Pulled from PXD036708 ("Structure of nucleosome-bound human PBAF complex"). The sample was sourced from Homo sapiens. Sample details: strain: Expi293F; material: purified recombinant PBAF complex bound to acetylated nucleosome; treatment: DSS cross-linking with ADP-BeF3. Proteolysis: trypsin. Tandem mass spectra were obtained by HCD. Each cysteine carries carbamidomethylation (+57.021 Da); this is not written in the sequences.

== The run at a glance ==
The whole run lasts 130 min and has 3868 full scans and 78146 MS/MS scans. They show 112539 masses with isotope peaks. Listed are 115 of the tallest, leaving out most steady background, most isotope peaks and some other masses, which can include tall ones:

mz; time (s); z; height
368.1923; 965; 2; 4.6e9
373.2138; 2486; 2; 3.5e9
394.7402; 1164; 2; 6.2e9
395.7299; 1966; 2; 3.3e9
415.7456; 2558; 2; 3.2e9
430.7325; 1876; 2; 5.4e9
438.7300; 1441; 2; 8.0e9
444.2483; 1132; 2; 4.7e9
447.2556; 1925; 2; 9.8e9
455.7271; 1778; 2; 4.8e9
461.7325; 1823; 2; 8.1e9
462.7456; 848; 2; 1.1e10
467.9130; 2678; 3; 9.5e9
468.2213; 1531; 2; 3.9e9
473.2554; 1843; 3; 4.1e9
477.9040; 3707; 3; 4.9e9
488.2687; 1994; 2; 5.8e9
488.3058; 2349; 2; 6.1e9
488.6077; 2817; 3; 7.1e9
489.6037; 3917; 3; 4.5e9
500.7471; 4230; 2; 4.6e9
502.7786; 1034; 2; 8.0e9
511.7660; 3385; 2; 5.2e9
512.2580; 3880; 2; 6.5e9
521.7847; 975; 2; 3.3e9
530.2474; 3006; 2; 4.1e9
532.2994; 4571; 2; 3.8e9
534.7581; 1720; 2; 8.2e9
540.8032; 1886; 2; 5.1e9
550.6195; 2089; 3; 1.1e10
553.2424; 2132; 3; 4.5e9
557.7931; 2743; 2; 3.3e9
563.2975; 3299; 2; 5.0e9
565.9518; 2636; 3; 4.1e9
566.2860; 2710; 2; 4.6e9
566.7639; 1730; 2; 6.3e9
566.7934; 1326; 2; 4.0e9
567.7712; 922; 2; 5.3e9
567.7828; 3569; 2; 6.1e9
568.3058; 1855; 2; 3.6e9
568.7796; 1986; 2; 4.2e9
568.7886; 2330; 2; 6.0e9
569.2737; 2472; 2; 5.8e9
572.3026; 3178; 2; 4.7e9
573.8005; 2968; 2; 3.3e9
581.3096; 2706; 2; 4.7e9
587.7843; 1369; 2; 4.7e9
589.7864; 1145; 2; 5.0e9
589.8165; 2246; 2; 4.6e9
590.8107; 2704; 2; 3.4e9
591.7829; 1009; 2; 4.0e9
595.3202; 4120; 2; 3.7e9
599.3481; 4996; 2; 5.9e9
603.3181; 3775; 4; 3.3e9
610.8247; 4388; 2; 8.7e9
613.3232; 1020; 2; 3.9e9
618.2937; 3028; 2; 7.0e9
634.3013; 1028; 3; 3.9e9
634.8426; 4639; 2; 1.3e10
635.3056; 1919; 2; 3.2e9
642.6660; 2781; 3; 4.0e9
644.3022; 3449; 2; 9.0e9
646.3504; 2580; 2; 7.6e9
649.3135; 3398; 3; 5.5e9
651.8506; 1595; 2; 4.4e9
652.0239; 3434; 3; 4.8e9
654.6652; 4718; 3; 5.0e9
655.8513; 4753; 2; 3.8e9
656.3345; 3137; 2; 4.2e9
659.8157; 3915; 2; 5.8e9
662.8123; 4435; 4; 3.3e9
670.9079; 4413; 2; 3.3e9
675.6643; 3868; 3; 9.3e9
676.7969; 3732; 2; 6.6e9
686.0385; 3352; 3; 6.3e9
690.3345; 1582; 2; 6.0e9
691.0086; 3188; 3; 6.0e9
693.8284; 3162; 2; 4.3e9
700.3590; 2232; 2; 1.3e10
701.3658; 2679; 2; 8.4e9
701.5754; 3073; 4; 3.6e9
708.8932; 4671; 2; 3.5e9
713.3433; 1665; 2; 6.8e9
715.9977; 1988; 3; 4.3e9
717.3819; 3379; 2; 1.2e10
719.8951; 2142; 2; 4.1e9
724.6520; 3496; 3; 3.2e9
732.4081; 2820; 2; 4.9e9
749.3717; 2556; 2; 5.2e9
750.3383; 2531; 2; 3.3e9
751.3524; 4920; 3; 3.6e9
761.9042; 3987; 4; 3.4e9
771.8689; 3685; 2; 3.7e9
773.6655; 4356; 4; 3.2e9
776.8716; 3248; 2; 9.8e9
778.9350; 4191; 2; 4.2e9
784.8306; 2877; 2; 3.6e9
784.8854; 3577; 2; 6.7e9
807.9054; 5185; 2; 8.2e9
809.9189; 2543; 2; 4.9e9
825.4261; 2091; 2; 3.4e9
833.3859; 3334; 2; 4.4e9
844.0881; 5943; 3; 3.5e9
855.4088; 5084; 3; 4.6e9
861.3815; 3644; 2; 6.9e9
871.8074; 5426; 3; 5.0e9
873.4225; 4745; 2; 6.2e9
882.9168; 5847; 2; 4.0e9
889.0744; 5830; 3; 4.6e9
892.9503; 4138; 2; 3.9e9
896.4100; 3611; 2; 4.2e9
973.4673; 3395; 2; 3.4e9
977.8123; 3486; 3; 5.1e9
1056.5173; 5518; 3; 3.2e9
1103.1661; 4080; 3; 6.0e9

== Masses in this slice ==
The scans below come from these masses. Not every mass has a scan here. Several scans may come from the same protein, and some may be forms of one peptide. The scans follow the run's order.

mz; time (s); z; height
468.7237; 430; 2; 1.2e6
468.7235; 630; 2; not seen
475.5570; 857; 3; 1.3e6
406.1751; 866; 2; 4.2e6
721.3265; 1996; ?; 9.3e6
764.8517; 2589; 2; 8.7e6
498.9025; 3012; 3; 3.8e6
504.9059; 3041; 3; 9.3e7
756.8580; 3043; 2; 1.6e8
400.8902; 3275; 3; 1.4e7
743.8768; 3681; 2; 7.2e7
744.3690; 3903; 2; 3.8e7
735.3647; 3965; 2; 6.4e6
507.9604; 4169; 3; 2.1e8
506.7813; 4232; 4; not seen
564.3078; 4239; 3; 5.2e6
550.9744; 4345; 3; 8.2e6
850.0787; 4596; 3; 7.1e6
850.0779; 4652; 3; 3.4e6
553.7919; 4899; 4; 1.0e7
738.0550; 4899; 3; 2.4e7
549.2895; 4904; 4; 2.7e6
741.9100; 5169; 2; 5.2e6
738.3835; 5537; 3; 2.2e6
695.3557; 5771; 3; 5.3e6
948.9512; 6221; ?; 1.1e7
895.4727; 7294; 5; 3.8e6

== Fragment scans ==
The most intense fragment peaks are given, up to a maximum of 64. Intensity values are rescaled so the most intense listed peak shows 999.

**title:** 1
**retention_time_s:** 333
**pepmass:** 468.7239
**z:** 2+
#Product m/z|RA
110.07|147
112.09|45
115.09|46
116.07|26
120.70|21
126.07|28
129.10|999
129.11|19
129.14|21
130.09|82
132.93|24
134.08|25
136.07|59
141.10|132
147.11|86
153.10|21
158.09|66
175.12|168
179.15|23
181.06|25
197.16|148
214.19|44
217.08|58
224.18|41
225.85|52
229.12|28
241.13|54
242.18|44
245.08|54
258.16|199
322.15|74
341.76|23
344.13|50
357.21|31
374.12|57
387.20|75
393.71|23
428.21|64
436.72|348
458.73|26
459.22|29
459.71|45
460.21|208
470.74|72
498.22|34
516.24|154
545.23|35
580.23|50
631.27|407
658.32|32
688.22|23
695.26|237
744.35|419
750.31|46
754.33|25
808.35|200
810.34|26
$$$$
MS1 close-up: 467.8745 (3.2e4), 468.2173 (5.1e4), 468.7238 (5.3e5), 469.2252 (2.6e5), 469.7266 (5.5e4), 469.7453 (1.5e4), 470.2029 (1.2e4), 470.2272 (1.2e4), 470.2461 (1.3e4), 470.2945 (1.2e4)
Ions assigned: y1 at 175.12 | y2 at 322.15 | y4 at 580.23 | y5 at 695.26 | y6 at 808.35 | b2 at 242.18 | b3 at 357.21 | y1-NH3 at 158.09 | y2-CH4SO at 258.16 | y3-CH4SO at 387.20 | y4-CH4SO at 516.24 | y5-CH4SO at 631.27 | y6-CH4SO at 744.35 | b2-H2O at 224.18 | a2 at 214.19 | p-CH4SO++ at 436.72 | p-H2O++ at 459.71 | p-NH3++ at 460.21 | internal-DEE at 374.12 | imm(R-NH3) at 112.09 | imm(R) at 129.11
ID: KLDEEM(+15.99)R
Confidence: 0.99
Source protein: Chromatin-remodeling ATPase INO80 (INO80, Q9ULG1)

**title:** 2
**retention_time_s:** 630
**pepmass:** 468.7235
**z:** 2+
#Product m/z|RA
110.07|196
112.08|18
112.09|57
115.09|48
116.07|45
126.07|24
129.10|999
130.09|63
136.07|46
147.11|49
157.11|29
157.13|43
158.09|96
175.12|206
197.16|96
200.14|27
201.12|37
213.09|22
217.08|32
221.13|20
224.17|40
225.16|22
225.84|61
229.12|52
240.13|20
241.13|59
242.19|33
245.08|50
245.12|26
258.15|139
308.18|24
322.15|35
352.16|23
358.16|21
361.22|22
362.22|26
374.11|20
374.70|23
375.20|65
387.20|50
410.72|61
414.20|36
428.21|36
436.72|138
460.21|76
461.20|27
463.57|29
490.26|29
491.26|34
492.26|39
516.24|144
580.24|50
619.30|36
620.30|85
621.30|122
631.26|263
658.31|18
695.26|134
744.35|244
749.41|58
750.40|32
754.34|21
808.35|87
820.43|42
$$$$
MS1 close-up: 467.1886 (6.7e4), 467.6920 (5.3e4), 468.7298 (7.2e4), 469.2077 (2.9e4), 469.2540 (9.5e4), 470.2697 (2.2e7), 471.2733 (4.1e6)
The same precursor as scan 1, but 5 min later. The peaks in common include that scan's b2, y1, y2, y4, y5 and y6.
Ions assigned: y1 at 175.12 | y2 at 322.15 | y4 at 580.24 | y5 at 695.26 | y6 at 808.35 | b2 at 242.19 | y1-H2O at 157.11 | y1-NH3 at 158.09 | y2-CH4SO at 258.15 | y3-CH4SO at 387.20 | y4-CH4SO at 516.24 | y5-CH4SO at 631.26 | y6-CH4SO at 744.35 | b2-H2O at 224.17 | b2-NH3 at 225.16 | p-CH4SO++ at 436.72 | p-NH3++ at 460.21 | imm(R-NH3) at 112.09
ID: KLDEEM(+15.99)R
Confidence: 0.99
Source protein: Chromatin-remodeling ATPase INO80 (INO80, Q9ULG1)

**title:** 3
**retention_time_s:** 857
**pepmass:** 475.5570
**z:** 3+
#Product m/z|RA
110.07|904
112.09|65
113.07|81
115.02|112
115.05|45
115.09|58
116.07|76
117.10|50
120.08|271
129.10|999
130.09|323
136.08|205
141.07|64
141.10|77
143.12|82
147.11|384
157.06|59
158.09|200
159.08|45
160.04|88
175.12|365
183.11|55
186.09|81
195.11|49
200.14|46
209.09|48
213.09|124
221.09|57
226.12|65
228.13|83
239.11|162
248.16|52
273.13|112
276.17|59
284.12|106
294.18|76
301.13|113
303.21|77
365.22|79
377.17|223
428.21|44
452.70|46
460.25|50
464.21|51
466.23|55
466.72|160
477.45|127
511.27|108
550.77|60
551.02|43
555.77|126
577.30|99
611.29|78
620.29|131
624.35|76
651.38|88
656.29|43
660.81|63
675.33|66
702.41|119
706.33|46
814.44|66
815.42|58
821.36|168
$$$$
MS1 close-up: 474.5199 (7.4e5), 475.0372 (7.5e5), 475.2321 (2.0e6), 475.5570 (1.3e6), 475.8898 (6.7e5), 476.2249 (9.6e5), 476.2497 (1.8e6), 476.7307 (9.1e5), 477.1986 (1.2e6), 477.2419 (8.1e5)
Ions assigned: y1 at 175.12 | y4 at 511.27 | y5 at 624.35 | y9++ at 555.77 | y10++ at 620.29 | b2 at 186.09 | y10-H2O++ at 611.29 | a2 at 158.09 | imm(H) at 110.07 | imm(R-NH3) at 112.09 | imm(Y) at 136.08
ID: NAEN(+0.98)AYHIHQAR
Confidence: 0.55
Source protein: Chromatin-remodeling ATPase INO80 (INO80, Q9ULG1), if the peptide is right

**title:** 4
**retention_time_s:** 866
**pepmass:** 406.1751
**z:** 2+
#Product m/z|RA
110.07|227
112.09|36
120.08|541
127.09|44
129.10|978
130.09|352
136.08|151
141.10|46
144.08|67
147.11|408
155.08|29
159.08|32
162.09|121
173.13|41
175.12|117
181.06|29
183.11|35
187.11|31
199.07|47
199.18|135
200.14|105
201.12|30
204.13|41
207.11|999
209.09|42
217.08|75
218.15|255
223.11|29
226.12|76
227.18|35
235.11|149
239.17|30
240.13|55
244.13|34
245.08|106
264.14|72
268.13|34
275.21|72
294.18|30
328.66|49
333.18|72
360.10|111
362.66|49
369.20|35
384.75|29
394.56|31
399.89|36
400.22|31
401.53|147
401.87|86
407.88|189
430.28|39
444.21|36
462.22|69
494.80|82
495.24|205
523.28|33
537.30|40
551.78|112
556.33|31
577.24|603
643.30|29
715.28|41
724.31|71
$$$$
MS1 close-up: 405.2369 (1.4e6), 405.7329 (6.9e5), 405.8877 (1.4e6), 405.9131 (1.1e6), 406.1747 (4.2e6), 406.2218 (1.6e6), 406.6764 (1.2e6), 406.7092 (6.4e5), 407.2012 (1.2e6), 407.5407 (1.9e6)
Ions assigned: y1 at 147.11 | y2 at 218.15 | y3 at 333.18 | y4 at 462.22 | y5 at 577.24 | y6 at 724.31 | y6++ at 362.66 | b2 at 235.11 | y1-H2O at 129.10 | y1-NH3 at 130.09 | y2-H2O at 200.14 | y2-NH3 at 201.12 | y4-H2O at 444.21 | a2 at 207.11 | internal-DE-CO at 217.08 | internal-DE at 245.08 | internal-DED at 360.10 | imm(F) at 120.08
ID: SFDEDAK
Confidence: 0.99
Source protein: Chromatin-remodeling ATPase INO80 (INO80, Q9ULG1)

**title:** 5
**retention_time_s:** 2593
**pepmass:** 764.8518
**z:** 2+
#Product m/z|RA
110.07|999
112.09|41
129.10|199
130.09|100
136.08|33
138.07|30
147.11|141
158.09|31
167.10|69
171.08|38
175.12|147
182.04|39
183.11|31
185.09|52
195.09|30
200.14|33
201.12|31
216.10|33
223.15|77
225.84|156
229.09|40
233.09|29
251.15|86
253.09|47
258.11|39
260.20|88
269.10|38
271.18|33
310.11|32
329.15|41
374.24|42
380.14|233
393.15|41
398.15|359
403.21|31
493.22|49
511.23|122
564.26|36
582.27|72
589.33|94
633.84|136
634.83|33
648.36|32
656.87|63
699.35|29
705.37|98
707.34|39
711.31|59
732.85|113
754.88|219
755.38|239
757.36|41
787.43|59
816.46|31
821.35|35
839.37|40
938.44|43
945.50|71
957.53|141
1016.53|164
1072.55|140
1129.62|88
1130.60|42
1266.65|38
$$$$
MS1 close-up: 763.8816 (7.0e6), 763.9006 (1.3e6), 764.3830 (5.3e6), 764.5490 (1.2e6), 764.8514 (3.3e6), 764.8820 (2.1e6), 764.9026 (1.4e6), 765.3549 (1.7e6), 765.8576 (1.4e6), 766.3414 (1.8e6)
Ions assigned: y1 at 175.12 | y6 at 787.43 | y8 at 957.53 | y9 at 1072.55 | y11 at 1266.65 | y12++ at 707.34 | y1-NH3 at 158.09 | y2-NH3 at 271.18 | b4-CH4SO at 393.15 | p-CH4SO++ at 732.85 | internal-GHD at 310.11 | imm(H) at 110.07 | imm(R-NH3) at 112.09
ID: DM(+15.99)GHDGIQEEILR
Confidence: 0.99
Source protein: Chromatin-remodeling ATPase INO80 (INO80, Q9ULG1)

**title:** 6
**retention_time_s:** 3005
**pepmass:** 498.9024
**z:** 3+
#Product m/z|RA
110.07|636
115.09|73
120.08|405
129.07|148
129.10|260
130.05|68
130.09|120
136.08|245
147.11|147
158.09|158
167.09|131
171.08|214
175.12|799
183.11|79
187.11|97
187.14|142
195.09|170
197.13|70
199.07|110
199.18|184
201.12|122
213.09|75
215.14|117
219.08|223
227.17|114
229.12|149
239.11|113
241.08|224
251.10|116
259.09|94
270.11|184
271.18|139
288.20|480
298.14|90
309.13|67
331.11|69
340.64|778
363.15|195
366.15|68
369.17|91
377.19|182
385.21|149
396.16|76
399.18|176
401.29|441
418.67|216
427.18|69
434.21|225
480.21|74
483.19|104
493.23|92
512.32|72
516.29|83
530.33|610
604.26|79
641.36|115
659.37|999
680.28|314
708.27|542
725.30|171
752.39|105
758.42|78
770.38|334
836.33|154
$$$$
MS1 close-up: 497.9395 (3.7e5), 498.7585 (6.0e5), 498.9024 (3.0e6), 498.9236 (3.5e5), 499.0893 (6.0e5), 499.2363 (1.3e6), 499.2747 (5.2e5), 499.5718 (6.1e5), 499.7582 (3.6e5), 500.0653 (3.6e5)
Ions assigned: y1 at 175.12 | y2 at 288.20 | y3 at 401.29 | y4 at 530.33 | y5 at 659.37 | b7 at 708.27 | b8 at 836.33 | b8++ at 418.67 | b9++ at 483.19 | y1-NH3 at 158.09 | y2-NH3 at 271.18 | y4-H2O at 512.32 | y5-H2O at 641.36 | y6-H2O++ at 385.21 | a7 at 680.28 | p-NH3+++ at 493.23 | internal-IL-CO at 199.18 | internal-IL at 227.17 | internal-EE-H2O at 241.08 | internal-EE at 259.09 | imm(H) at 110.07
ID: D(-18.01)MGHDGIQEEILR
Confidence: 0.45
Alternatives: DMGHD(-18.01)GIQEEILR - 0.40
Too few site-determining ions to place the modification firmly.
Source protein: Chromatin-remodeling ATPase INO80 (INO80, Q9ULG1), if the peptide is right

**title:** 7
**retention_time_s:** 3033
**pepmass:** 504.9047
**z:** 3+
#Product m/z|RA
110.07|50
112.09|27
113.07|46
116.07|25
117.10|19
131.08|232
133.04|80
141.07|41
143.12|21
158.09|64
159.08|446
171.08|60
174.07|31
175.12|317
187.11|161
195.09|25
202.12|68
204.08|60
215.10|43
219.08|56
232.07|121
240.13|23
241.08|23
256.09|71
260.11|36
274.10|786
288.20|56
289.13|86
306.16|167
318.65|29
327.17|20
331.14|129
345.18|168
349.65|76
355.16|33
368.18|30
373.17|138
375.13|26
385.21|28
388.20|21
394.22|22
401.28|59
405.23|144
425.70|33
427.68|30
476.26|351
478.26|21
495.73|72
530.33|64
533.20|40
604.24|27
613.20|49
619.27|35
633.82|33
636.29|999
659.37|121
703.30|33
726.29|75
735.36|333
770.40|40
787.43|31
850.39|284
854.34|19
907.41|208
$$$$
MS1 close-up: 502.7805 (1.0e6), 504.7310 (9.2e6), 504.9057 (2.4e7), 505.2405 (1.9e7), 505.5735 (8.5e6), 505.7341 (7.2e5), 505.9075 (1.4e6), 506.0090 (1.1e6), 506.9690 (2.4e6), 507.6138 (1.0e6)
Ions assigned: y1 at 175.12 | y2 at 288.20 | y3 at 401.28 | y4 at 530.33 | y5 at 659.37 | y6 at 787.43 | y6++ at 394.22 | y11++ at 633.82 | b6 at 613.20 | b7 at 726.29 | b8 at 854.34 | b8++ at 427.68 | y1-NH3 at 158.09 | y6-NH3 at 770.40 | y6-H2O++ at 385.21 | a2 at 219.08 | imm(H) at 110.07 | imm(R-NH3) at 112.09
ID: DMGHDGIQEEILR
Confidence: 0.99
Source protein: Chromatin-remodeling ATPase INO80 (INO80, Q9ULG1)

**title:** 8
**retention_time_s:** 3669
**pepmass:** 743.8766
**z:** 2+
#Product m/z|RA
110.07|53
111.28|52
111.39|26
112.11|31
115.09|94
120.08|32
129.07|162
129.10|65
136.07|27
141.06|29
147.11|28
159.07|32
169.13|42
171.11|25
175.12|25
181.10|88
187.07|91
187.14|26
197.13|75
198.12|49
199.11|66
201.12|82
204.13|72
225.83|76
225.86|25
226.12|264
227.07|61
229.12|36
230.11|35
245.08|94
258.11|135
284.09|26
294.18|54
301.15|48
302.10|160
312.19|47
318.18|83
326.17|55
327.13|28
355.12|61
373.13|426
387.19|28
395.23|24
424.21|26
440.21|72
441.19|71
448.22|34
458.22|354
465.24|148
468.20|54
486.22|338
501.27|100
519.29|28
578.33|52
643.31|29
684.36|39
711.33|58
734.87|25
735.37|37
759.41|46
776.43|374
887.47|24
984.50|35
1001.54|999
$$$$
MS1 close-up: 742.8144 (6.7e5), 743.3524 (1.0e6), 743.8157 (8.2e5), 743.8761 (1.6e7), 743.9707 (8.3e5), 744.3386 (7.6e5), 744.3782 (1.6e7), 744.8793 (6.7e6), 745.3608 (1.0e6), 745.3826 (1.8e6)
Ions assigned: y1 at 147.11 | y2 at 204.13 | y3 at 318.18 | y4 at 465.24 | y5 at 578.33 | y7 at 776.43 | y9 at 1001.54 | y9++ at 501.27 | b2 at 129.07 | b3 at 258.11 | b4 at 373.13 | b5 at 486.22 | b7 at 711.33 | y1-H2O at 129.10 | y3-NH3 at 301.15 | y4-NH3 at 448.22 | y9-NH3 at 984.50 | b4-H2O at 355.12 | b5-H2O at 468.20 | a3 at 230.11 | a5 at 458.22 | p-H2O++ at 734.87 | internal-GE-CO at 159.07 | internal-PT-CO at 171.11 | internal-PT-H2O at 181.10 | internal-GE at 187.07 | internal-PQ-CO at 198.12 | internal-PT at 199.11 | internal-DI-CO at 201.12 | internal-PQ at 226.12 | internal-ED-H2O at 227.07 | internal-DI at 229.12 | internal-ED at 245.08 | internal-GED-H2O at 284.09 | internal-PTI-H2O at 294.18 | internal-GED at 302.10 | internal-PTI at 312.19 | internal-DIP at 326.17 | internal-PQPT at 424.21 | imm(F) at 120.08 | p-H2O++ M+1 at 735.37
ID: AGEDIPQPTIFNGK
Confidence: 0.99
Source protein: Chromatin-remodeling ATPase INO80 (INO80, Q9ULG1)

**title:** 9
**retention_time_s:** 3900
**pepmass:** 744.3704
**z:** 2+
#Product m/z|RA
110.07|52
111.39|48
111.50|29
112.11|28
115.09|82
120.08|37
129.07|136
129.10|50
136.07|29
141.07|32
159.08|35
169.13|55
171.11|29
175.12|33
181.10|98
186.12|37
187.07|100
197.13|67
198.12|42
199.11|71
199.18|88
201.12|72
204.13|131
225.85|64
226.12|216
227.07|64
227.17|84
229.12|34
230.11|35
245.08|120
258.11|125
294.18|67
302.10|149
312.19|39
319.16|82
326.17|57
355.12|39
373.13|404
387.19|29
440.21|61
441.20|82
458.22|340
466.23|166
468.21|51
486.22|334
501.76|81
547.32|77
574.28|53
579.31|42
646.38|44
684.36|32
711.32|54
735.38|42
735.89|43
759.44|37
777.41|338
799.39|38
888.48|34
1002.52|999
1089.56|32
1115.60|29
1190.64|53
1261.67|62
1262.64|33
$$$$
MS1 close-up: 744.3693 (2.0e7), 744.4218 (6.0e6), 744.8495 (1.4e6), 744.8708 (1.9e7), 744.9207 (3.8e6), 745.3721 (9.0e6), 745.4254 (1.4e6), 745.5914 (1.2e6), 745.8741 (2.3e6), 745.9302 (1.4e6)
Against scan 8, the neutral mass is about 0.99 Da heavier. Recurring here: that scan's b2, b3, b4, b5, b7 and y2. Shifted by that mass: that scan's y3 to 319.16, y4 to 466.23, y5 to 579.31, y7 to 777.41, y9 to 1002.52.
Ions assigned: y2 at 204.13 | y3 at 319.16 | y4 at 466.23 | y5 at 579.31 | y7 at 777.41 | y9 at 1002.52 | y9++ at 501.76 | y10 at 1115.60 | b2 at 129.07 | b3 at 258.11 | b4 at 373.13 | b5 at 486.22 | b7 at 711.32 | y1-H2O at 129.10 | y2-H2O at 186.12 | b4-H2O at 355.12 | b5-H2O at 468.21 | a3 at 230.11 | a5 at 458.22 | internal-GE-CO at 159.08 | internal-PT-CO at 171.11 | internal-PT-H2O at 181.10 | internal-GE at 187.07 | internal-PQ-CO at 198.12 | internal-PT at 199.11 | internal-DI-CO at 201.12 | internal-PQ at 226.12 | internal-ED-H2O at 227.07 | internal-DI at 229.12 | internal-ED at 245.08 | internal-PTI-H2O at 294.18 | internal-GED at 302.10 | internal-PTI at 312.19 | internal-DIP at 326.17 | internal-PTIFN(+0.98) at 574.28 | imm(F) at 120.08
ID: AGEDIPQPTIFN(+0.98)GK
Confidence: 0.99
Source protein: Chromatin-remodeling ATPase INO80 (INO80, Q9ULG1)

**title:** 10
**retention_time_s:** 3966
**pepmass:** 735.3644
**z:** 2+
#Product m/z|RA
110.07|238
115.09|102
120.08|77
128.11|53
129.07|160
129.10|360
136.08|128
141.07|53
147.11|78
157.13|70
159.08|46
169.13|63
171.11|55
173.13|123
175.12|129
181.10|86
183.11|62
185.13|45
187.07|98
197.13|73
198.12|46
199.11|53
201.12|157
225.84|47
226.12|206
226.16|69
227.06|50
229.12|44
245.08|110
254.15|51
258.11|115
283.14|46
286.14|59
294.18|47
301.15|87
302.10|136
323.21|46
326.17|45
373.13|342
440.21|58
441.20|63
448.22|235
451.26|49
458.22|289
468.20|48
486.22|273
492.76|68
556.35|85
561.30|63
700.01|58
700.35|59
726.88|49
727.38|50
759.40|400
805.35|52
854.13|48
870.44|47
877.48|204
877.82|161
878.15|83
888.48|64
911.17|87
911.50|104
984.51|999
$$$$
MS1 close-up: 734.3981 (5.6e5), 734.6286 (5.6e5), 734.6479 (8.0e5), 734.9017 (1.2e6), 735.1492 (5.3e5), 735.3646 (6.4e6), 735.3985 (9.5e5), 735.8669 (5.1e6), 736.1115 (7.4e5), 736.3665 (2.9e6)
Relative to scan 8, this peptide measures about 17.02 Da lighter. Recurring here: scan 8's b2, b3, b4, b5 and y1. Moved by the same mass: that scan's y3 to 301.15, y4 to 448.22, y5 to 561.30, y7 to 759.40, y9 to 984.51.
Ions assigned: y1 at 147.11 | y3 at 301.15 | y4 at 448.22 | y5 at 561.30 | y7 at 759.40 | y9 at 984.51 | y9++ at 492.76 | b2 at 129.07 | b3 at 258.11 | b4 at 373.13 | b5 at 486.22 | y1-H2O at 129.10 | y3-H2O at 283.14 | y8-NH3 at 870.44 | b5-H2O at 468.20 | a5 at 458.22 | internal-GED at 302.10 | internal-DIP at 326.17 | imm(F) at 120.08
ID: AGEDIPQPTIFN(-17.03)GK
Confidence: 0.75
Source protein: Chromatin-remodeling ATPase INO80 (INO80, Q9ULG1), if the peptide is right

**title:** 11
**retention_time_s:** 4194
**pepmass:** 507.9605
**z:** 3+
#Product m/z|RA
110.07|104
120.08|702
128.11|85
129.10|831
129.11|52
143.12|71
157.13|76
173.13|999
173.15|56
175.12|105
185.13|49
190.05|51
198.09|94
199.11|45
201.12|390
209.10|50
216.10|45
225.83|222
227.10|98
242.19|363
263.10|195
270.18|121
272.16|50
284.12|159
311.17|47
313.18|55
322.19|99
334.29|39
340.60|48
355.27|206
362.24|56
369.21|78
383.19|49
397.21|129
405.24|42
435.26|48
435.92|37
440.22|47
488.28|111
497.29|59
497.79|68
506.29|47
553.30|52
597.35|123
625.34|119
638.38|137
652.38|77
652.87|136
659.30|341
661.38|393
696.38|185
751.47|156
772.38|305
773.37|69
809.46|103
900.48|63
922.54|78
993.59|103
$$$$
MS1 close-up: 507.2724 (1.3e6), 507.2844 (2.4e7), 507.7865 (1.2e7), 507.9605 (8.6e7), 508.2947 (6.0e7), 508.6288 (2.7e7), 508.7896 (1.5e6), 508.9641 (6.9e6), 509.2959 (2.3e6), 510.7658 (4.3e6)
Ions assigned: y1 at 175.12 | y4 at 488.28 | y5 at 625.34 | y5++ at 313.18 | y6 at 696.38 | y7 at 809.46 | y7++ at 405.24 | y8 at 922.54 | y9 at 993.59 | y9++ at 497.29 | y11++ at 597.35 | y12++ at 661.38 | b2 at 201.12 | y12-H2O++ at 652.38 | y12-NH3++ at 652.87 | b3-H2O at 311.17 | a2 at 173.13 | internal-SIA at 272.16 | internal-LAH at 322.19 | imm(H) at 110.07 | imm(R) at 129.11 | y9++ M+1 at 497.79
ID: TVQSIALLAHLAER
Confidence: 0.99
Source protein: Chromatin-remodeling ATPase INO80 (INO80, Q9ULG1)

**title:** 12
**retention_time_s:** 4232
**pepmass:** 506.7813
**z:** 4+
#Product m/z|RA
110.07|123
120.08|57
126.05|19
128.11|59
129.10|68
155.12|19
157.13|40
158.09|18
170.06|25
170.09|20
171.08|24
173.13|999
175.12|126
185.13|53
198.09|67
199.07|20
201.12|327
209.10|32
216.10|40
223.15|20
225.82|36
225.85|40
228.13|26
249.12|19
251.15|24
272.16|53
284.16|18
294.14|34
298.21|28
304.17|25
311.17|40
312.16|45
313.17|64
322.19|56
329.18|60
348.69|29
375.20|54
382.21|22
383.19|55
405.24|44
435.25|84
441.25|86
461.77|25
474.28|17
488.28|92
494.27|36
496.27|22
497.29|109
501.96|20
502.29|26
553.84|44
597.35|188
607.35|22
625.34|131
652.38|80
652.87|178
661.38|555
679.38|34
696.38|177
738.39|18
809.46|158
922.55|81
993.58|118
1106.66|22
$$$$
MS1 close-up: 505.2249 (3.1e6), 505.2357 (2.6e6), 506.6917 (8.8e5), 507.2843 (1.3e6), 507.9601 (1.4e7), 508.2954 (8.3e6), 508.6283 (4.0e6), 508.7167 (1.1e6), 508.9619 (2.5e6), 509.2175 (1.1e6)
Compared with scan 11, this peptide measures about 502.24 Da heavier. Shared peaks include scan 11's y6, y7, y7++, y8, y9, y9++, y11++ and y12++.
Ions assigned: y1 at 175.12 | y3 at 375.20 | y4 at 488.28 | y5 at 625.34 | y5++ at 313.17 | y6 at 696.38 | y6++ at 348.69 | y7 at 809.46 | y7++ at 405.24 | y8 at 922.55 | y8++ at 461.77 | y9 at 993.58 | y9++ at 497.29 | y10 at 1106.66 | y10++ at 553.84 | y11++ at 597.35 | y12++ at 661.38 | y12+++ at 441.25 | y13+++ at 474.28 | y1-NH3 at 158.09 | y12-H2O++ at 652.38 | y12-NH3++ at 652.87 | b4-CH4SO at 311.17 | b6-NH3++ at 294.14 | internal-IA-CO at 157.13 | internal-TV-CO at 173.13 | internal-IA at 185.13 | internal-QS-H2O at 198.09 | internal-TV at 201.12 | internal-AH at 209.10 | internal-QS at 216.10 | internal-HL-CO at 223.15 | internal-VQ at 228.13 | internal-HL at 251.15 | internal-SIA at 272.16 | internal-IAL at 298.21 | internal-LAH at 322.19 | internal-TVQ at 329.18 | imm(H) at 110.07
ID: M(+15.99)GLGKTVQSIALLAHLAER
Confidence: 0.90
Source protein: Chromatin-remodeling ATPase INO80 (INO80, Q9ULG1)

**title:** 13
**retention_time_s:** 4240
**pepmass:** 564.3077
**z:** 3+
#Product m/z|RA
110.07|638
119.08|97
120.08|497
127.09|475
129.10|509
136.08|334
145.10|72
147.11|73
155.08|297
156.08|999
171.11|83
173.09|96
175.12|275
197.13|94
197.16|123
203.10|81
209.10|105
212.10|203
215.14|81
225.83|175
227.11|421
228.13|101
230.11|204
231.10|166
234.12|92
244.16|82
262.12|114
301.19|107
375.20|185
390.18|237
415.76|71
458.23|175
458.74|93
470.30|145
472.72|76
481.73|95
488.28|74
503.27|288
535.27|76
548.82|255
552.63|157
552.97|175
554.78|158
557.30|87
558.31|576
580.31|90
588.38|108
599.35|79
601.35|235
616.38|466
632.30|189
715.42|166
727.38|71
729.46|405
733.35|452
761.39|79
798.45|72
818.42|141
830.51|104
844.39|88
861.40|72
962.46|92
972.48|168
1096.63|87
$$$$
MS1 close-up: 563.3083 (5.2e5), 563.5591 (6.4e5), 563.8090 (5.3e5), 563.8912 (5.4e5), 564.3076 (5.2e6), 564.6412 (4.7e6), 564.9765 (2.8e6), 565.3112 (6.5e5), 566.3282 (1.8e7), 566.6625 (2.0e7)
Ions assigned: y1 at 156.08 | y2 at 227.11 | y3 at 390.18 | y5 at 632.30 | y6 at 733.35 | y7 at 861.40 | y8 at 962.46 | y8++ at 481.73 | b5 at 616.38 | b6 at 729.46 | b7 at 830.51 | b7++ at 415.76 | y2-H2O at 209.10 | y7-NH3 at 844.39 | y8-H2O++ at 472.72 | b5-NH3 at 599.35 | a5 at 588.38 | p-H2O+++ at 558.31 | internal-IT-H2O at 197.13 | internal-TE-CO at 203.10 | internal-TQ-H2O at 212.10 | internal-IT at 215.14 | internal-LN at 228.13 | internal-TQ at 230.11 | internal-TE at 231.10 | internal-NF-CO at 234.12 | internal-NF at 262.12 | internal-LNF at 375.20 | internal-LNFL at 488.28 | imm(H) at 110.07 | imm(F) at 120.08 | imm(Y) at 136.08
ID: KLNFLITQTELYAH
Confidence: 0.99
Source protein: Chromatin-remodeling ATPase INO80 (INO80, Q9ULG1)

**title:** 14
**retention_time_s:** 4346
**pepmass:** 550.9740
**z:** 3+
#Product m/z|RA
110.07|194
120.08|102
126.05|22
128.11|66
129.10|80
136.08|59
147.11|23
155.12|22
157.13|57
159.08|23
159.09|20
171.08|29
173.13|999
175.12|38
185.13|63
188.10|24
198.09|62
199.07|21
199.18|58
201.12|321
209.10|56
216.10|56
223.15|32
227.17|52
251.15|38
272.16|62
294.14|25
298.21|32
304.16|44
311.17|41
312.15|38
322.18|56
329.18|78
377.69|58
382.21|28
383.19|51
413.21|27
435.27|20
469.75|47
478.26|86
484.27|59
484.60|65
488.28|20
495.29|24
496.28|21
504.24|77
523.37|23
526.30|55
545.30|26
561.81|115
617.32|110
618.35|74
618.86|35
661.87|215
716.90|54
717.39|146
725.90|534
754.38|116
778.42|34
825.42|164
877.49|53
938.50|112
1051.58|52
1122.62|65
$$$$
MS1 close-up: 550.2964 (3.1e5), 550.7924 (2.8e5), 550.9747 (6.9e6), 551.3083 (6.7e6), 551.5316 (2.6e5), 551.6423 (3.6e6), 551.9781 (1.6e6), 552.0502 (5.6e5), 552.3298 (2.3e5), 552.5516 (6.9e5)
Relative to scan 11, the neutral mass is about 129.04 Da heavier. Recurring here: that scan's b2. Moved by the same mass, divided by the ion's charge: scan 11's y1 to 304.16 (y2 here), y4 to 617.32 (y5 here), y5 to 754.38 (y6 here), y5++ to 377.69 (y6++ here), y6 to 825.42 (y7 here).
Ions assigned: y2 at 304.16 | y4 at 504.24 | y5 at 617.32 | y6 at 754.38 | y6++ at 377.69 | y7 at 825.42 | y7++ at 413.21 | y8 at 938.50 | y8++ at 469.75 | y9 at 1051.58 | y9++ at 526.30 | y10 at 1122.62 | y10++ at 561.81 | y12++ at 661.87 | y13++ at 725.90 | y13+++ at 484.27 | b2 at 201.12 | b3 at 329.18 | y13-H2O++ at 716.90 | y13-NH3++ at 717.39 | b3-H2O at 311.17 | b3-NH3 at 312.15 | a2 at 173.13 | p-NH3+++ at 545.30 | internal-IA-CO at 157.13 | internal-IA at 185.13 | internal-QS-CO at 188.10 | internal-QS-H2O at 198.09 | internal-LL-CO at 199.18 | internal-AH at 209.10 | internal-QS at 216.10 | internal-HL-CO at 223.15 | internal-LL at 227.17 | internal-HL at 251.15 | internal-SIA at 272.16 | internal-IAL at 298.21 | internal-LAH at 322.18 | internal-LLAH at 435.27 | imm(H) at 110.07 | y13+++ M+1 at 484.60
ID: TVQSIALLAHLAERE
Confidence: 0.99
Source protein: Chromatin-remodeling ATPase INO80 (INO80, Q9ULG1)

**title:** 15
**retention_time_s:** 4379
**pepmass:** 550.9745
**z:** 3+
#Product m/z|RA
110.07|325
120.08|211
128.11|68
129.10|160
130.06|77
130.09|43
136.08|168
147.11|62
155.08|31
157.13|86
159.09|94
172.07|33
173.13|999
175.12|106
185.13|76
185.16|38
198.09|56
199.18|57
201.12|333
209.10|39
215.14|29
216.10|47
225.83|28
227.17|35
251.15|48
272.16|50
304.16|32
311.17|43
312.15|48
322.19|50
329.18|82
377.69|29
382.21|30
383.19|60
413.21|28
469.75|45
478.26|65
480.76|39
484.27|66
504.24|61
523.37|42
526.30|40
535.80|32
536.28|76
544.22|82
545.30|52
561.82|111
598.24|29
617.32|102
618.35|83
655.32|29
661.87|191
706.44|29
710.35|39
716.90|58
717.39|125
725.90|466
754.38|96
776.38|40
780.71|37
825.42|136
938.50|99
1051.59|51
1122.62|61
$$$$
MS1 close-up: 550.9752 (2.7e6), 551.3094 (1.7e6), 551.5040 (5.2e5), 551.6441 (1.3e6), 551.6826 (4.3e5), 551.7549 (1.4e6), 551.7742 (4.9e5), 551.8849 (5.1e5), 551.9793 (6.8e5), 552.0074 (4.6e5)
Same precursor as scan 14. The peaks in common include scan 14's y8++, y9, y9++, y10, y10++, y12++, y13++ and y13+++.
Ions assigned: y4 at 504.24 | y5 at 617.32 | y6 at 754.38 | y6++ at 377.69 | y7 at 825.42 | y7++ at 413.21 | y8 at 938.50 | y8++ at 469.75 | y9 at 1051.59 | y9++ at 526.30 | y10 at 1122.62 | y10++ at 561.82 | y12++ at 661.87 | y13++ at 725.90 | y13+++ at 484.27 | b2 at 201.12 | b3 at 329.18 | y13-H2O++ at 716.90 | y13-NH3++ at 717.39 | b3-H2O at 311.17 | b3-NH3 at 312.15 | a2 at 173.13 | p-NH3+++ at 545.30 | internal-IA-CO at 157.13 | internal-IA at 185.13 | internal-QS-H2O at 198.09 | internal-LL-CO at 199.18 | internal-AH at 209.10 | internal-QS at 216.10 | internal-LL at 227.17 | internal-HL at 251.15 | internal-SIA at 272.16 | internal-LAH at 322.19 | imm(H) at 110.07
ID: TVQSIALLAHLAERE
Confidence: 0.99
Source protein: Chromatin-remodeling ATPase INO80 (INO80, Q9ULG1)

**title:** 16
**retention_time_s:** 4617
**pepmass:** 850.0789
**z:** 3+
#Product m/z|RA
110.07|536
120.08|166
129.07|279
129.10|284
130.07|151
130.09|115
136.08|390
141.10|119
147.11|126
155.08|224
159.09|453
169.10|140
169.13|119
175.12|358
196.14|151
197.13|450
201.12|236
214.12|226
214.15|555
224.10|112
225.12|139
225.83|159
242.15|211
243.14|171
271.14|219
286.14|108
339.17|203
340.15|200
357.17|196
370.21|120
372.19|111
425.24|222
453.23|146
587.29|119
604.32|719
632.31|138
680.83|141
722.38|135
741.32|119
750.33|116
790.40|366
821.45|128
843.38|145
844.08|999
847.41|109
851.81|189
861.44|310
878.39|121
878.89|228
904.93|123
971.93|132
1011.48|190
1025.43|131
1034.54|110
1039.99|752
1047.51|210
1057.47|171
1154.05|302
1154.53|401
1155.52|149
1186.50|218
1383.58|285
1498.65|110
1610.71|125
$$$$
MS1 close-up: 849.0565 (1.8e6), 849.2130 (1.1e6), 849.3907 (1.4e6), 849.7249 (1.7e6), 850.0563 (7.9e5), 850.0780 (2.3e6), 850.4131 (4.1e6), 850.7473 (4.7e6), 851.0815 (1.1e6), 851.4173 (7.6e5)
Ions assigned: y1 at 147.11 | y5 at 632.31 | y8 at 1025.43 | y11 at 1383.58 | y13 at 1610.71 | y15++ at 904.93 | y18++ at 1011.48 | y19++ at 1039.99 | y21++ at 1154.05 | b2 at 242.15 | b3 at 357.17 | y1-H2O at 129.10 | y1-NH3 at 130.09 | b2-NH3 at 225.12 | b3-H2O at 339.17 | b3-NH3 at 340.15 | b4-NH3 at 453.23 | b8-H2O at 722.38 | b9-H2O at 821.45 | a2 at 214.15 | p-H2O+++ at 844.08 | internal-VN at 214.12 | internal-GGGV at 271.14 | internal-DIG at 286.14 | imm(H) at 110.07 | imm(F) at 120.08 | imm(Y) at 136.08
ID: QIDIGGGVVVNITQEDYDSNHFK
Confidence: 0.90
Source protein: Chromatin-remodeling ATPase INO80 (INO80, Q9ULG1)

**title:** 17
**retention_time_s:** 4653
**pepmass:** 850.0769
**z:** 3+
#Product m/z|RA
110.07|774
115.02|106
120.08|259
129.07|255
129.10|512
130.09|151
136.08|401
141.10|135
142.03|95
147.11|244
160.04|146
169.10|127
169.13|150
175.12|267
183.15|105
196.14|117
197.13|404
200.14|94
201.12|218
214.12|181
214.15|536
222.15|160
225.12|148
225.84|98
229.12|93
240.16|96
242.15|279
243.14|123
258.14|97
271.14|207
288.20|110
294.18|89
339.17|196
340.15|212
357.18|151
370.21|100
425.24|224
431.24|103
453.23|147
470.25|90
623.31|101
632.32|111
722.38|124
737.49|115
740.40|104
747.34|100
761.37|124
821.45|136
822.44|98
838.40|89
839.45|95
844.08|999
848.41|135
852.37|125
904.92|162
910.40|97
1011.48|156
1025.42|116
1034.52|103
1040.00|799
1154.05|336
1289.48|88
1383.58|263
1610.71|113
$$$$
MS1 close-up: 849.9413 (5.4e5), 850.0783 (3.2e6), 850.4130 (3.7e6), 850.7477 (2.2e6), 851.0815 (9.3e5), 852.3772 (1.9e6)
Same precursor as scan 16. Recurring here: that scan's y5, y8, y11, y13, y15++, y18++, y19++ and y21++.
Ions assigned: y1 at 147.11 | y2 at 294.18 | y3 at 431.24 | y5 at 632.32 | y6 at 747.34 | y7 at 910.40 | y8 at 1025.42 | y11 at 1383.58 | y13 at 1610.71 | y15++ at 904.92 | y18++ at 1011.48 | y19++ at 1040.00 | y21++ at 1154.05 | b2 at 242.15 | b3 at 357.18 | b4 at 470.25 | b8 at 740.40 | b9 at 839.45 | y1-H2O at 129.10 | y1-NH3 at 130.09 | b2-NH3 at 225.12 | b3-H2O at 339.17 | b3-NH3 at 340.15 | b4-NH3 at 453.23 | b7-H2O at 623.31 | b8-H2O at 722.38 | b9-H2O at 821.45 | b9-NH3 at 822.44 | a2 at 214.15 | p-H2O+++ at 844.08 | internal-VN at 214.12 | internal-GGGV at 271.14 | imm(H) at 110.07 | imm(F) at 120.08 | imm(Y) at 136.08
ID: QIDIGGGVVVNITQEDYDSNHFK
Confidence: 0.99
Source protein: Chromatin-remodeling ATPase INO80 (INO80, Q9ULG1)

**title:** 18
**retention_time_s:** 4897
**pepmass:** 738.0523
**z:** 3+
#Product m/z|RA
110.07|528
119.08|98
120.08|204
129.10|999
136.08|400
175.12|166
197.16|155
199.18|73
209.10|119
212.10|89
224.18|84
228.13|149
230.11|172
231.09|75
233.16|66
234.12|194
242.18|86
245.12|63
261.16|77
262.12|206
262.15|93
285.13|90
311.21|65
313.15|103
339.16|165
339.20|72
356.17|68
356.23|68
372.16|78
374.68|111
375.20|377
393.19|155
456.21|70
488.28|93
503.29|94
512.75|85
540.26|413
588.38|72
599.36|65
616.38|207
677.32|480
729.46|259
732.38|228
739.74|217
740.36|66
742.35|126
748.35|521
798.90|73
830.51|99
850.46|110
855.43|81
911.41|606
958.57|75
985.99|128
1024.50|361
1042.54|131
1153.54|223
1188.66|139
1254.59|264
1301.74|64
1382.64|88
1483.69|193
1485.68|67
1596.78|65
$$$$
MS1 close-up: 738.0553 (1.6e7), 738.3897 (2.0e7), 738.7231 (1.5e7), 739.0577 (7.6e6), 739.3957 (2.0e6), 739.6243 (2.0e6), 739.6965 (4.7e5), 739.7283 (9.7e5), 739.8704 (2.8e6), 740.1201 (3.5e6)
Against scan 13, this peptide measures about 521.23 Da heavier. The peaks in common include scan 13's b5, b6 and b7. Moved by the same mass: scan 13's y1 to 677.32 (y5 here), y2 to 748.35 (y6 here), y3 to 911.41 (y7 here), y5 to 1153.54 (y9 here), y6 to 1254.59 (y10 here).
Ions assigned: y1 at 175.12 | y2 at 262.15 | y3 at 393.19 | y4 at 540.26 | y5 at 677.32 | y5++ at 339.16 | y6 at 748.35 | y6++ at 374.68 | y7 at 911.41 | y7++ at 456.21 | y8 at 1024.50 | y8++ at 512.75 | y9 at 1153.54 | y10 at 1254.59 | y11 at 1382.64 | y12 at 1483.69 | y12++ at 742.35 | y13 at 1596.78 | y13++ at 798.90 | y14++ at 855.43 | y16++ at 985.99 | b2 at 242.18 | b3 at 356.23 | b4 at 503.29 | b5 at 616.38 | b6 at 729.46 | b7 at 830.51 | b8 at 958.57 | b10 at 1188.66 | b11 at 1301.74 | y2-NH3 at 245.12 | y4-NH3++ at 262.12 | b2-H2O at 224.18 | b3-NH3 at 339.20 | b5-NH3 at 599.36 | a5 at 588.38 | p-NH3+++ at 732.38 | internal-AH at 209.10 | internal-TQ-H2O at 212.10 | internal-LN at 228.13 | internal-TQ at 230.11 | internal-TE at 231.09 | internal-FL-CO at 233.16 | internal-FL at 261.16 | internal-HF at 285.13 | internal-AHF at 356.17 | internal-YAH at 372.16 | internal-LNF at 375.20 | internal-LNFL at 488.28 | imm(H) at 110.07 | imm(F) at 120.08 | imm(Y) at 136.08
ID: KLNFLITQTELYAHFMSR
Confidence: 0.99
Source protein: Chromatin-remodeling ATPase INO80 (INO80, Q9ULG1)

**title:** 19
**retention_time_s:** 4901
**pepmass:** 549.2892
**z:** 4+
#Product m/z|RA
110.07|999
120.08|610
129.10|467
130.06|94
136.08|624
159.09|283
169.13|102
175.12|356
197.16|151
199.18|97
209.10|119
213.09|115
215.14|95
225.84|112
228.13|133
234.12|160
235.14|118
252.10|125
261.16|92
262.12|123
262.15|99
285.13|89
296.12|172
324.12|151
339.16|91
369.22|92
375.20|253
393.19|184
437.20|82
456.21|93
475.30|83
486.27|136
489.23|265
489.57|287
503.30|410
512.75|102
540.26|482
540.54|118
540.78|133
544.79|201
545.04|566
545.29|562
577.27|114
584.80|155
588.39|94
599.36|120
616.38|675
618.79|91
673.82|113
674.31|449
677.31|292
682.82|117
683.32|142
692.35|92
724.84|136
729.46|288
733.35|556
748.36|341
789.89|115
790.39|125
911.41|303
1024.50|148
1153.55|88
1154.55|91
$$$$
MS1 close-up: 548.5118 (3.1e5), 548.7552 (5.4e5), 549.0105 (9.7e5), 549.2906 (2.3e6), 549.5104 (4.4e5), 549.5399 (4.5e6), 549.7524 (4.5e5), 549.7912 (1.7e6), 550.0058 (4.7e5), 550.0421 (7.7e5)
Against scan 18, the neutral mass is about 18.01 Da lighter. Shared peaks include that scan's y5, y5++, y6, y7, y7++, y8, y8++ and y9. Shifted by that mass, divided by the ion's charge: that scan's y12++ to 733.35, y13++ to 789.89.
Ions assigned: y1 at 175.12 | y2 at 262.15 | y3 at 393.19 | y4 at 540.26 | y5 at 677.31 | y5++ at 339.16 | y6 at 748.36 | y7 at 911.41 | y7++ at 456.21 | y8 at 1024.50 | y8++ at 512.75 | y9 at 1153.55 | y9++ at 577.27 | y10++ at 618.79 | y11++ at 682.82 | y12++ at 733.35 | y12+++ at 489.23 | y13++ at 789.89 | b4 at 503.30 | b5 at 616.38 | b6 at 729.46 | y4-NH3++ at 262.12 | y11-H2O++ at 673.82 | y11-NH3++ at 674.31 | y12-NH3++ at 724.84 | b4-NH3 at 486.27 | b5-NH3 at 599.36 | a4 at 475.30 | a5 at 588.39 | p-H2O++++ at 544.79 | p-NH3++++ at 545.04 | internal-AH at 209.10 | internal-T(-18.01)E at 213.09 | internal-IT at 215.14 | internal-LN at 228.13 | internal-FL at 261.16 | internal-HF at 285.13 | internal-LNF at 375.20 | imm(H) at 110.07 | imm(F) at 120.08 | imm(Y) at 136.08 | y12+++ M+1 at 489.57 | p-NH3++++ M+1 at 545.29 | y11++ M+1 at 683.32 | y13++ M+1 at 790.39 | y9 M+1 at 1154.55
ID: KLNFLITQT(-18.01)ELYAHFMSR
Confidence: 0.85
Source protein: Chromatin-remodeling ATPase INO80 (INO80, Q9ULG1)

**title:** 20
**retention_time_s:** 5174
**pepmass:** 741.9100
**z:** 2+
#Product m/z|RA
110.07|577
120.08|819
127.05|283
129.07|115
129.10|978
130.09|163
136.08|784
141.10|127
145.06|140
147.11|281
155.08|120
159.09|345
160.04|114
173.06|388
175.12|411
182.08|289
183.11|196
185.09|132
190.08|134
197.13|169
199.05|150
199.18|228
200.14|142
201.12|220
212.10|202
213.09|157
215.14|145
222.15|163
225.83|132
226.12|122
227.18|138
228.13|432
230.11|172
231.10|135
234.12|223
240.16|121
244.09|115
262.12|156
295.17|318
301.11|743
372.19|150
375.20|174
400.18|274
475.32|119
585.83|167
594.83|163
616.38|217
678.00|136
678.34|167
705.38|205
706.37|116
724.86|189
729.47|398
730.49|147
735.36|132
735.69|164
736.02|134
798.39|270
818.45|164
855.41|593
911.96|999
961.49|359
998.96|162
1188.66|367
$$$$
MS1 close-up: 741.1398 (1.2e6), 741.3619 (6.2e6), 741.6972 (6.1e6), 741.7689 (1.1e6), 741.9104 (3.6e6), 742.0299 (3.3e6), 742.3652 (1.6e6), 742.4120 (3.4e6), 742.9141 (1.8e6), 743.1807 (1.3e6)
Against scan 13, this peptide measures about 208.10 Da lighter. Recurring here: that scan's b5 and b6. Moved by the same mass: that scan's y3 to 182.08 (y1 here).
Ions assigned: y1 at 182.08 | y2 at 295.17 | b5 at 616.38 | b6 at 729.47 | b10 at 1188.66 | b10++ at 594.83 | b10-H2O++ at 585.83 | internal-LNF at 375.20 | imm(F) at 120.08 | imm(Y) at 136.08
ID: KLNFLITQTELY
Confidence: 0.55
Source protein: Chromatin-remodeling ATPase INO80 (INO80, Q9ULG1), if the peptide is right

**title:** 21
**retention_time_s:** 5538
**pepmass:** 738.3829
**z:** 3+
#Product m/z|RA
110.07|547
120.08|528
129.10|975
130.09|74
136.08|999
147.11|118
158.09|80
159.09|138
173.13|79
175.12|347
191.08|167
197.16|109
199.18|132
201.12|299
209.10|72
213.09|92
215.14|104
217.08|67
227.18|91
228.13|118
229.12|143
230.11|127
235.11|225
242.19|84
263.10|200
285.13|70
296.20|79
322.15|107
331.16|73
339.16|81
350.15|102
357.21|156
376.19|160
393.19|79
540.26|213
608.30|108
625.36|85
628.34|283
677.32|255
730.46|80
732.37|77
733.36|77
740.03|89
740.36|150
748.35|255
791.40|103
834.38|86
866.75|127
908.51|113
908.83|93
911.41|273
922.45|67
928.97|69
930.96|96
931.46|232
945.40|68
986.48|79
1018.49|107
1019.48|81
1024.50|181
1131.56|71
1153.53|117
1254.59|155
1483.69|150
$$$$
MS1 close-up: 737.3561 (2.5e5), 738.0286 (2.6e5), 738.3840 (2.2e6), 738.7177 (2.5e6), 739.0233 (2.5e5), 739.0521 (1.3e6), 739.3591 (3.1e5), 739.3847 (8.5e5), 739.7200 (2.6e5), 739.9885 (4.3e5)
Against scan 18, this peptide measures about 0.99 Da heavier. Shared peaks include that scan's y5, y5++, y6, y7, y8, y9, y10 and y12. Moved by the same mass, divided by the ion's charge: scan 18's b3 to 357.21, b6 to 730.46, y16++ to 986.48.
Ions assigned: y1 at 175.12 | y3 at 393.19 | y4 at 540.26 | y5 at 677.32 | y5++ at 339.16 | y6 at 748.35 | y7 at 911.41 | y8 at 1024.50 | y9 at 1153.53 | y10 at 1254.59 | y12 at 1483.69 | y15++ at 928.97 | y16++ at 986.48 | b2 at 242.19 | b3 at 357.21 | b6 at 730.46 | y1-NH3 at 158.09 | internal-LI-CO at 199.18 | internal-LN(+0.98)-CO at 201.12 | internal-AH at 209.10 | internal-IT at 215.14 | internal-LI at 227.18 | internal-LN(+0.98) at 229.12 | internal-TQ at 230.11 | internal-YA at 235.11 | internal-N(+0.98)F at 263.10 | internal-HF at 285.13 | internal-TQT at 331.16 | imm(H) at 110.07 | imm(F) at 120.08 | imm(Y) at 136.08
ID: KLN(+0.98)FLITQTELYAHFMSR
Confidence: 0.99
Source protein: Chromatin-remodeling ATPase INO80 (INO80, Q9ULG1)

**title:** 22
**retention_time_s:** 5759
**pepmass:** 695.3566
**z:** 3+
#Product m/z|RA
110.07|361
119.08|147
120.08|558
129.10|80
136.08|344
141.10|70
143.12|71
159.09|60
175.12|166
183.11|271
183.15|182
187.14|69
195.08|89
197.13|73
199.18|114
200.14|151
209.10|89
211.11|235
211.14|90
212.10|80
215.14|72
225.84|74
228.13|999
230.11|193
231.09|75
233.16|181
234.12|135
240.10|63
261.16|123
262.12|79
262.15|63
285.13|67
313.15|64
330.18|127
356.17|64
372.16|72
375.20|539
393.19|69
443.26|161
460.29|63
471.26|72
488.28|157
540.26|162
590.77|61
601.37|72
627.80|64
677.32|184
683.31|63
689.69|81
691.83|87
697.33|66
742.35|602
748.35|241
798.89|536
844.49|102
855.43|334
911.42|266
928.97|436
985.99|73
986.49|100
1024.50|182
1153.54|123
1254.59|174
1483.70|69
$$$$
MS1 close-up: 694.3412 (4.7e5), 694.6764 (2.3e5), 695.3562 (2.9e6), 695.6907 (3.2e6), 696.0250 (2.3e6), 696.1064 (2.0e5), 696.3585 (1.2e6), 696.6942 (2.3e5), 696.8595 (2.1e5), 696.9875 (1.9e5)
Compared with scan 18, the neutral mass is about 128.09 Da lighter. Shared peaks include that scan's y8, y9, y10, y12, y12++, y13++, y14++ and y16++. Moved by the same mass: that scan's b3 to 228.13 (b2 here), b4 to 375.20 (b3 here), b5 to 488.28 (b4 here), b6 to 601.37 (b5 here).
Ions assigned: y1 at 175.12 | y2 at 262.15 | y3 at 393.19 | y4 at 540.26 | y5 at 677.32 | y6 at 748.35 | y7 at 911.42 | y8 at 1024.50 | y9 at 1153.54 | y10 at 1254.59 | y10++ at 627.80 | y11++ at 691.83 | y12 at 1483.70 | y12++ at 742.35 | y13++ at 798.89 | y14++ at 855.43 | y15++ at 928.97 | y16++ at 985.99 | b2 at 228.13 | b3 at 375.20 | b4 at 488.28 | b5 at 601.37 | y4-NH3++ at 262.12 | y11-NH3++ at 683.31 | b2-NH3 at 211.11 | b4-NH3 at 471.26 | a2 at 200.14 | a4 at 460.29 | p-NH3+++ at 689.69 | internal-IT-CO at 187.14 | internal-IT-H2O at 197.13 | internal-AH at 209.10 | internal-TQ-H2O at 212.10 | internal-IT at 215.14 | internal-TQ at 230.11 | internal-TE at 231.09 | internal-FL-CO at 233.16 | internal-FL at 261.16 | internal-HF at 285.13 | internal-AHF at 356.17 | internal-YAH at 372.16 | imm(H) at 110.07 | imm(F) at 120.08 | imm(Y) at 136.08 | y16++ M+1 at 986.49
ID: LNFLITQTELYAHFMSR
Confidence: 0.99
Source protein: Chromatin-remodeling ATPase INO80 (INO80, Q9ULG1)

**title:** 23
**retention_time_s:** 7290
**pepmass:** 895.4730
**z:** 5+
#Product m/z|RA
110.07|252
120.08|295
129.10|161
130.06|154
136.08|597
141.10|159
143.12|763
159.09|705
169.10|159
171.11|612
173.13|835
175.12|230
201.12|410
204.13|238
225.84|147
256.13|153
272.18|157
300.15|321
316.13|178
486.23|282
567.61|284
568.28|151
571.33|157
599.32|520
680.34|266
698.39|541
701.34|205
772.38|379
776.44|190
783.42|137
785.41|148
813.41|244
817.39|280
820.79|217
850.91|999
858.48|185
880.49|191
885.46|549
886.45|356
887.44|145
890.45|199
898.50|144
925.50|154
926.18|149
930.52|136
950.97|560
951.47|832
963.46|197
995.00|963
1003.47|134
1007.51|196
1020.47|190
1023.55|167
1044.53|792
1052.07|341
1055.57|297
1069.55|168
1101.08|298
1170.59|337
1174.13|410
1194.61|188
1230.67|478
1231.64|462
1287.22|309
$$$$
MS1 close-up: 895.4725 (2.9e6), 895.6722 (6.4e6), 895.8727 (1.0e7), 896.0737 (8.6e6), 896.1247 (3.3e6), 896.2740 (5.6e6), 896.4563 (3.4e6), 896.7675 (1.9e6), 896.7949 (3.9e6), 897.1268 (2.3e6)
Ions assigned: y1 at 175.12 | y5 at 680.34 | y6 at 817.39 | y7 at 1003.47 | y14++ at 850.91 | y14+++ at 567.61 | y16++ at 950.97 | y17++ at 1007.51 | b2 at 201.12 | b17++ at 930.52 | b18++ at 1023.55 | b19++ at 1052.07 | b21++ at 1174.13 | b22++ at 1230.67 | b22+++ at 820.79 | b23++ at 1287.22 | b23+++ at 858.48 | a2 at 173.13 | internal-SPA at 256.13 | internal-AERE at 486.23 | imm(H) at 110.07 | imm(F) at 120.08 | imm(W) at 159.09 | y16++ M+1 at 951.47
ID: TVQSIALLAHLAERENIWGPFLIISPASTLNNWHQEFTR
Confidence: 0.90
Source protein: Chromatin-remodeling ATPase INO80 (INO80, Q9ULG1)

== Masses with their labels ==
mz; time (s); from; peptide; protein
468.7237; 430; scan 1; KLDEEM(+15.99)R; INO80
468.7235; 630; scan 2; KLDEEM(+15.99)R; INO80
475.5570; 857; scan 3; NAEN(+0.98)AYHIHQAR (uncertain); INO80, if the peptide is right
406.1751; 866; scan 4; SFDEDAK; INO80
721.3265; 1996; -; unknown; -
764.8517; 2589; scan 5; DM(+15.99)GHDGIQEEILR; INO80
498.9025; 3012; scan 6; D(-18.01)MGHDGIQEEILR (only a guess); INO80, if the peptide is right
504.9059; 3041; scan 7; DMGHDGIQEEILR; INO80
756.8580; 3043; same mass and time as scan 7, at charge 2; DMGHDGIQEEILR; INO80
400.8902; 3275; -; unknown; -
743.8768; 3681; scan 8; AGEDIPQPTIFNGK; INO80
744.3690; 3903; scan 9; AGEDIPQPTIFN(+0.98)GK; INO80
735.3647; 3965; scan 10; AGEDIPQPTIFN(-17.03)GK (uncertain); INO80, if the peptide is right
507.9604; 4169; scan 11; TVQSIALLAHLAER; INO80
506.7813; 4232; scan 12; M(+15.99)GLGKTVQSIALLAHLAER; INO80
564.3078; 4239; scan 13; KLNFLITQTELYAH; INO80
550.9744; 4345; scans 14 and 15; TVQSIALLAHLAERE; INO80
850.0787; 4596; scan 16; QIDIGGGVVVNITQEDYDSNHFK; INO80
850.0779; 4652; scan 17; QIDIGGGVVVNITQEDYDSNHFK; INO80
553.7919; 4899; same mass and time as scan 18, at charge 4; KLNFLITQTELYAHFMSR; INO80
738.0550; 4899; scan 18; KLNFLITQTELYAHFMSR; INO80
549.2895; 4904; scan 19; KLNFLITQT(-18.01)ELYAHFMSR; INO80
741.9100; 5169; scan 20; KLNFLITQTELY (uncertain); INO80, if the peptide is right
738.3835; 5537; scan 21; KLN(+0.98)FLITQTELYAHFMSR; INO80
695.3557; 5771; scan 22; LNFLITQTELYAHFMSR; INO80
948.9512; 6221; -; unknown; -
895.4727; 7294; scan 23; TVQSIALLAHLAERENIWGPFLIISPASTLNNWHQEFTR; INO80

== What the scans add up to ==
- Scans 1, 2, 4, 5, 7, 8, 9, 11, 12, 13, 14, 15, 16, 17, 18, 19, 21, 22 and 23: 12 peptides of Chromatin-remodeling ATPase INO80 (INO80, Q9ULG1). These scans cover residues 370-376, 384-401, 404-416, 426-448, 468-474, 504-517 and 545-588 of its 1556 residues. Scans 3, 6, 10 and 20 may belong here too.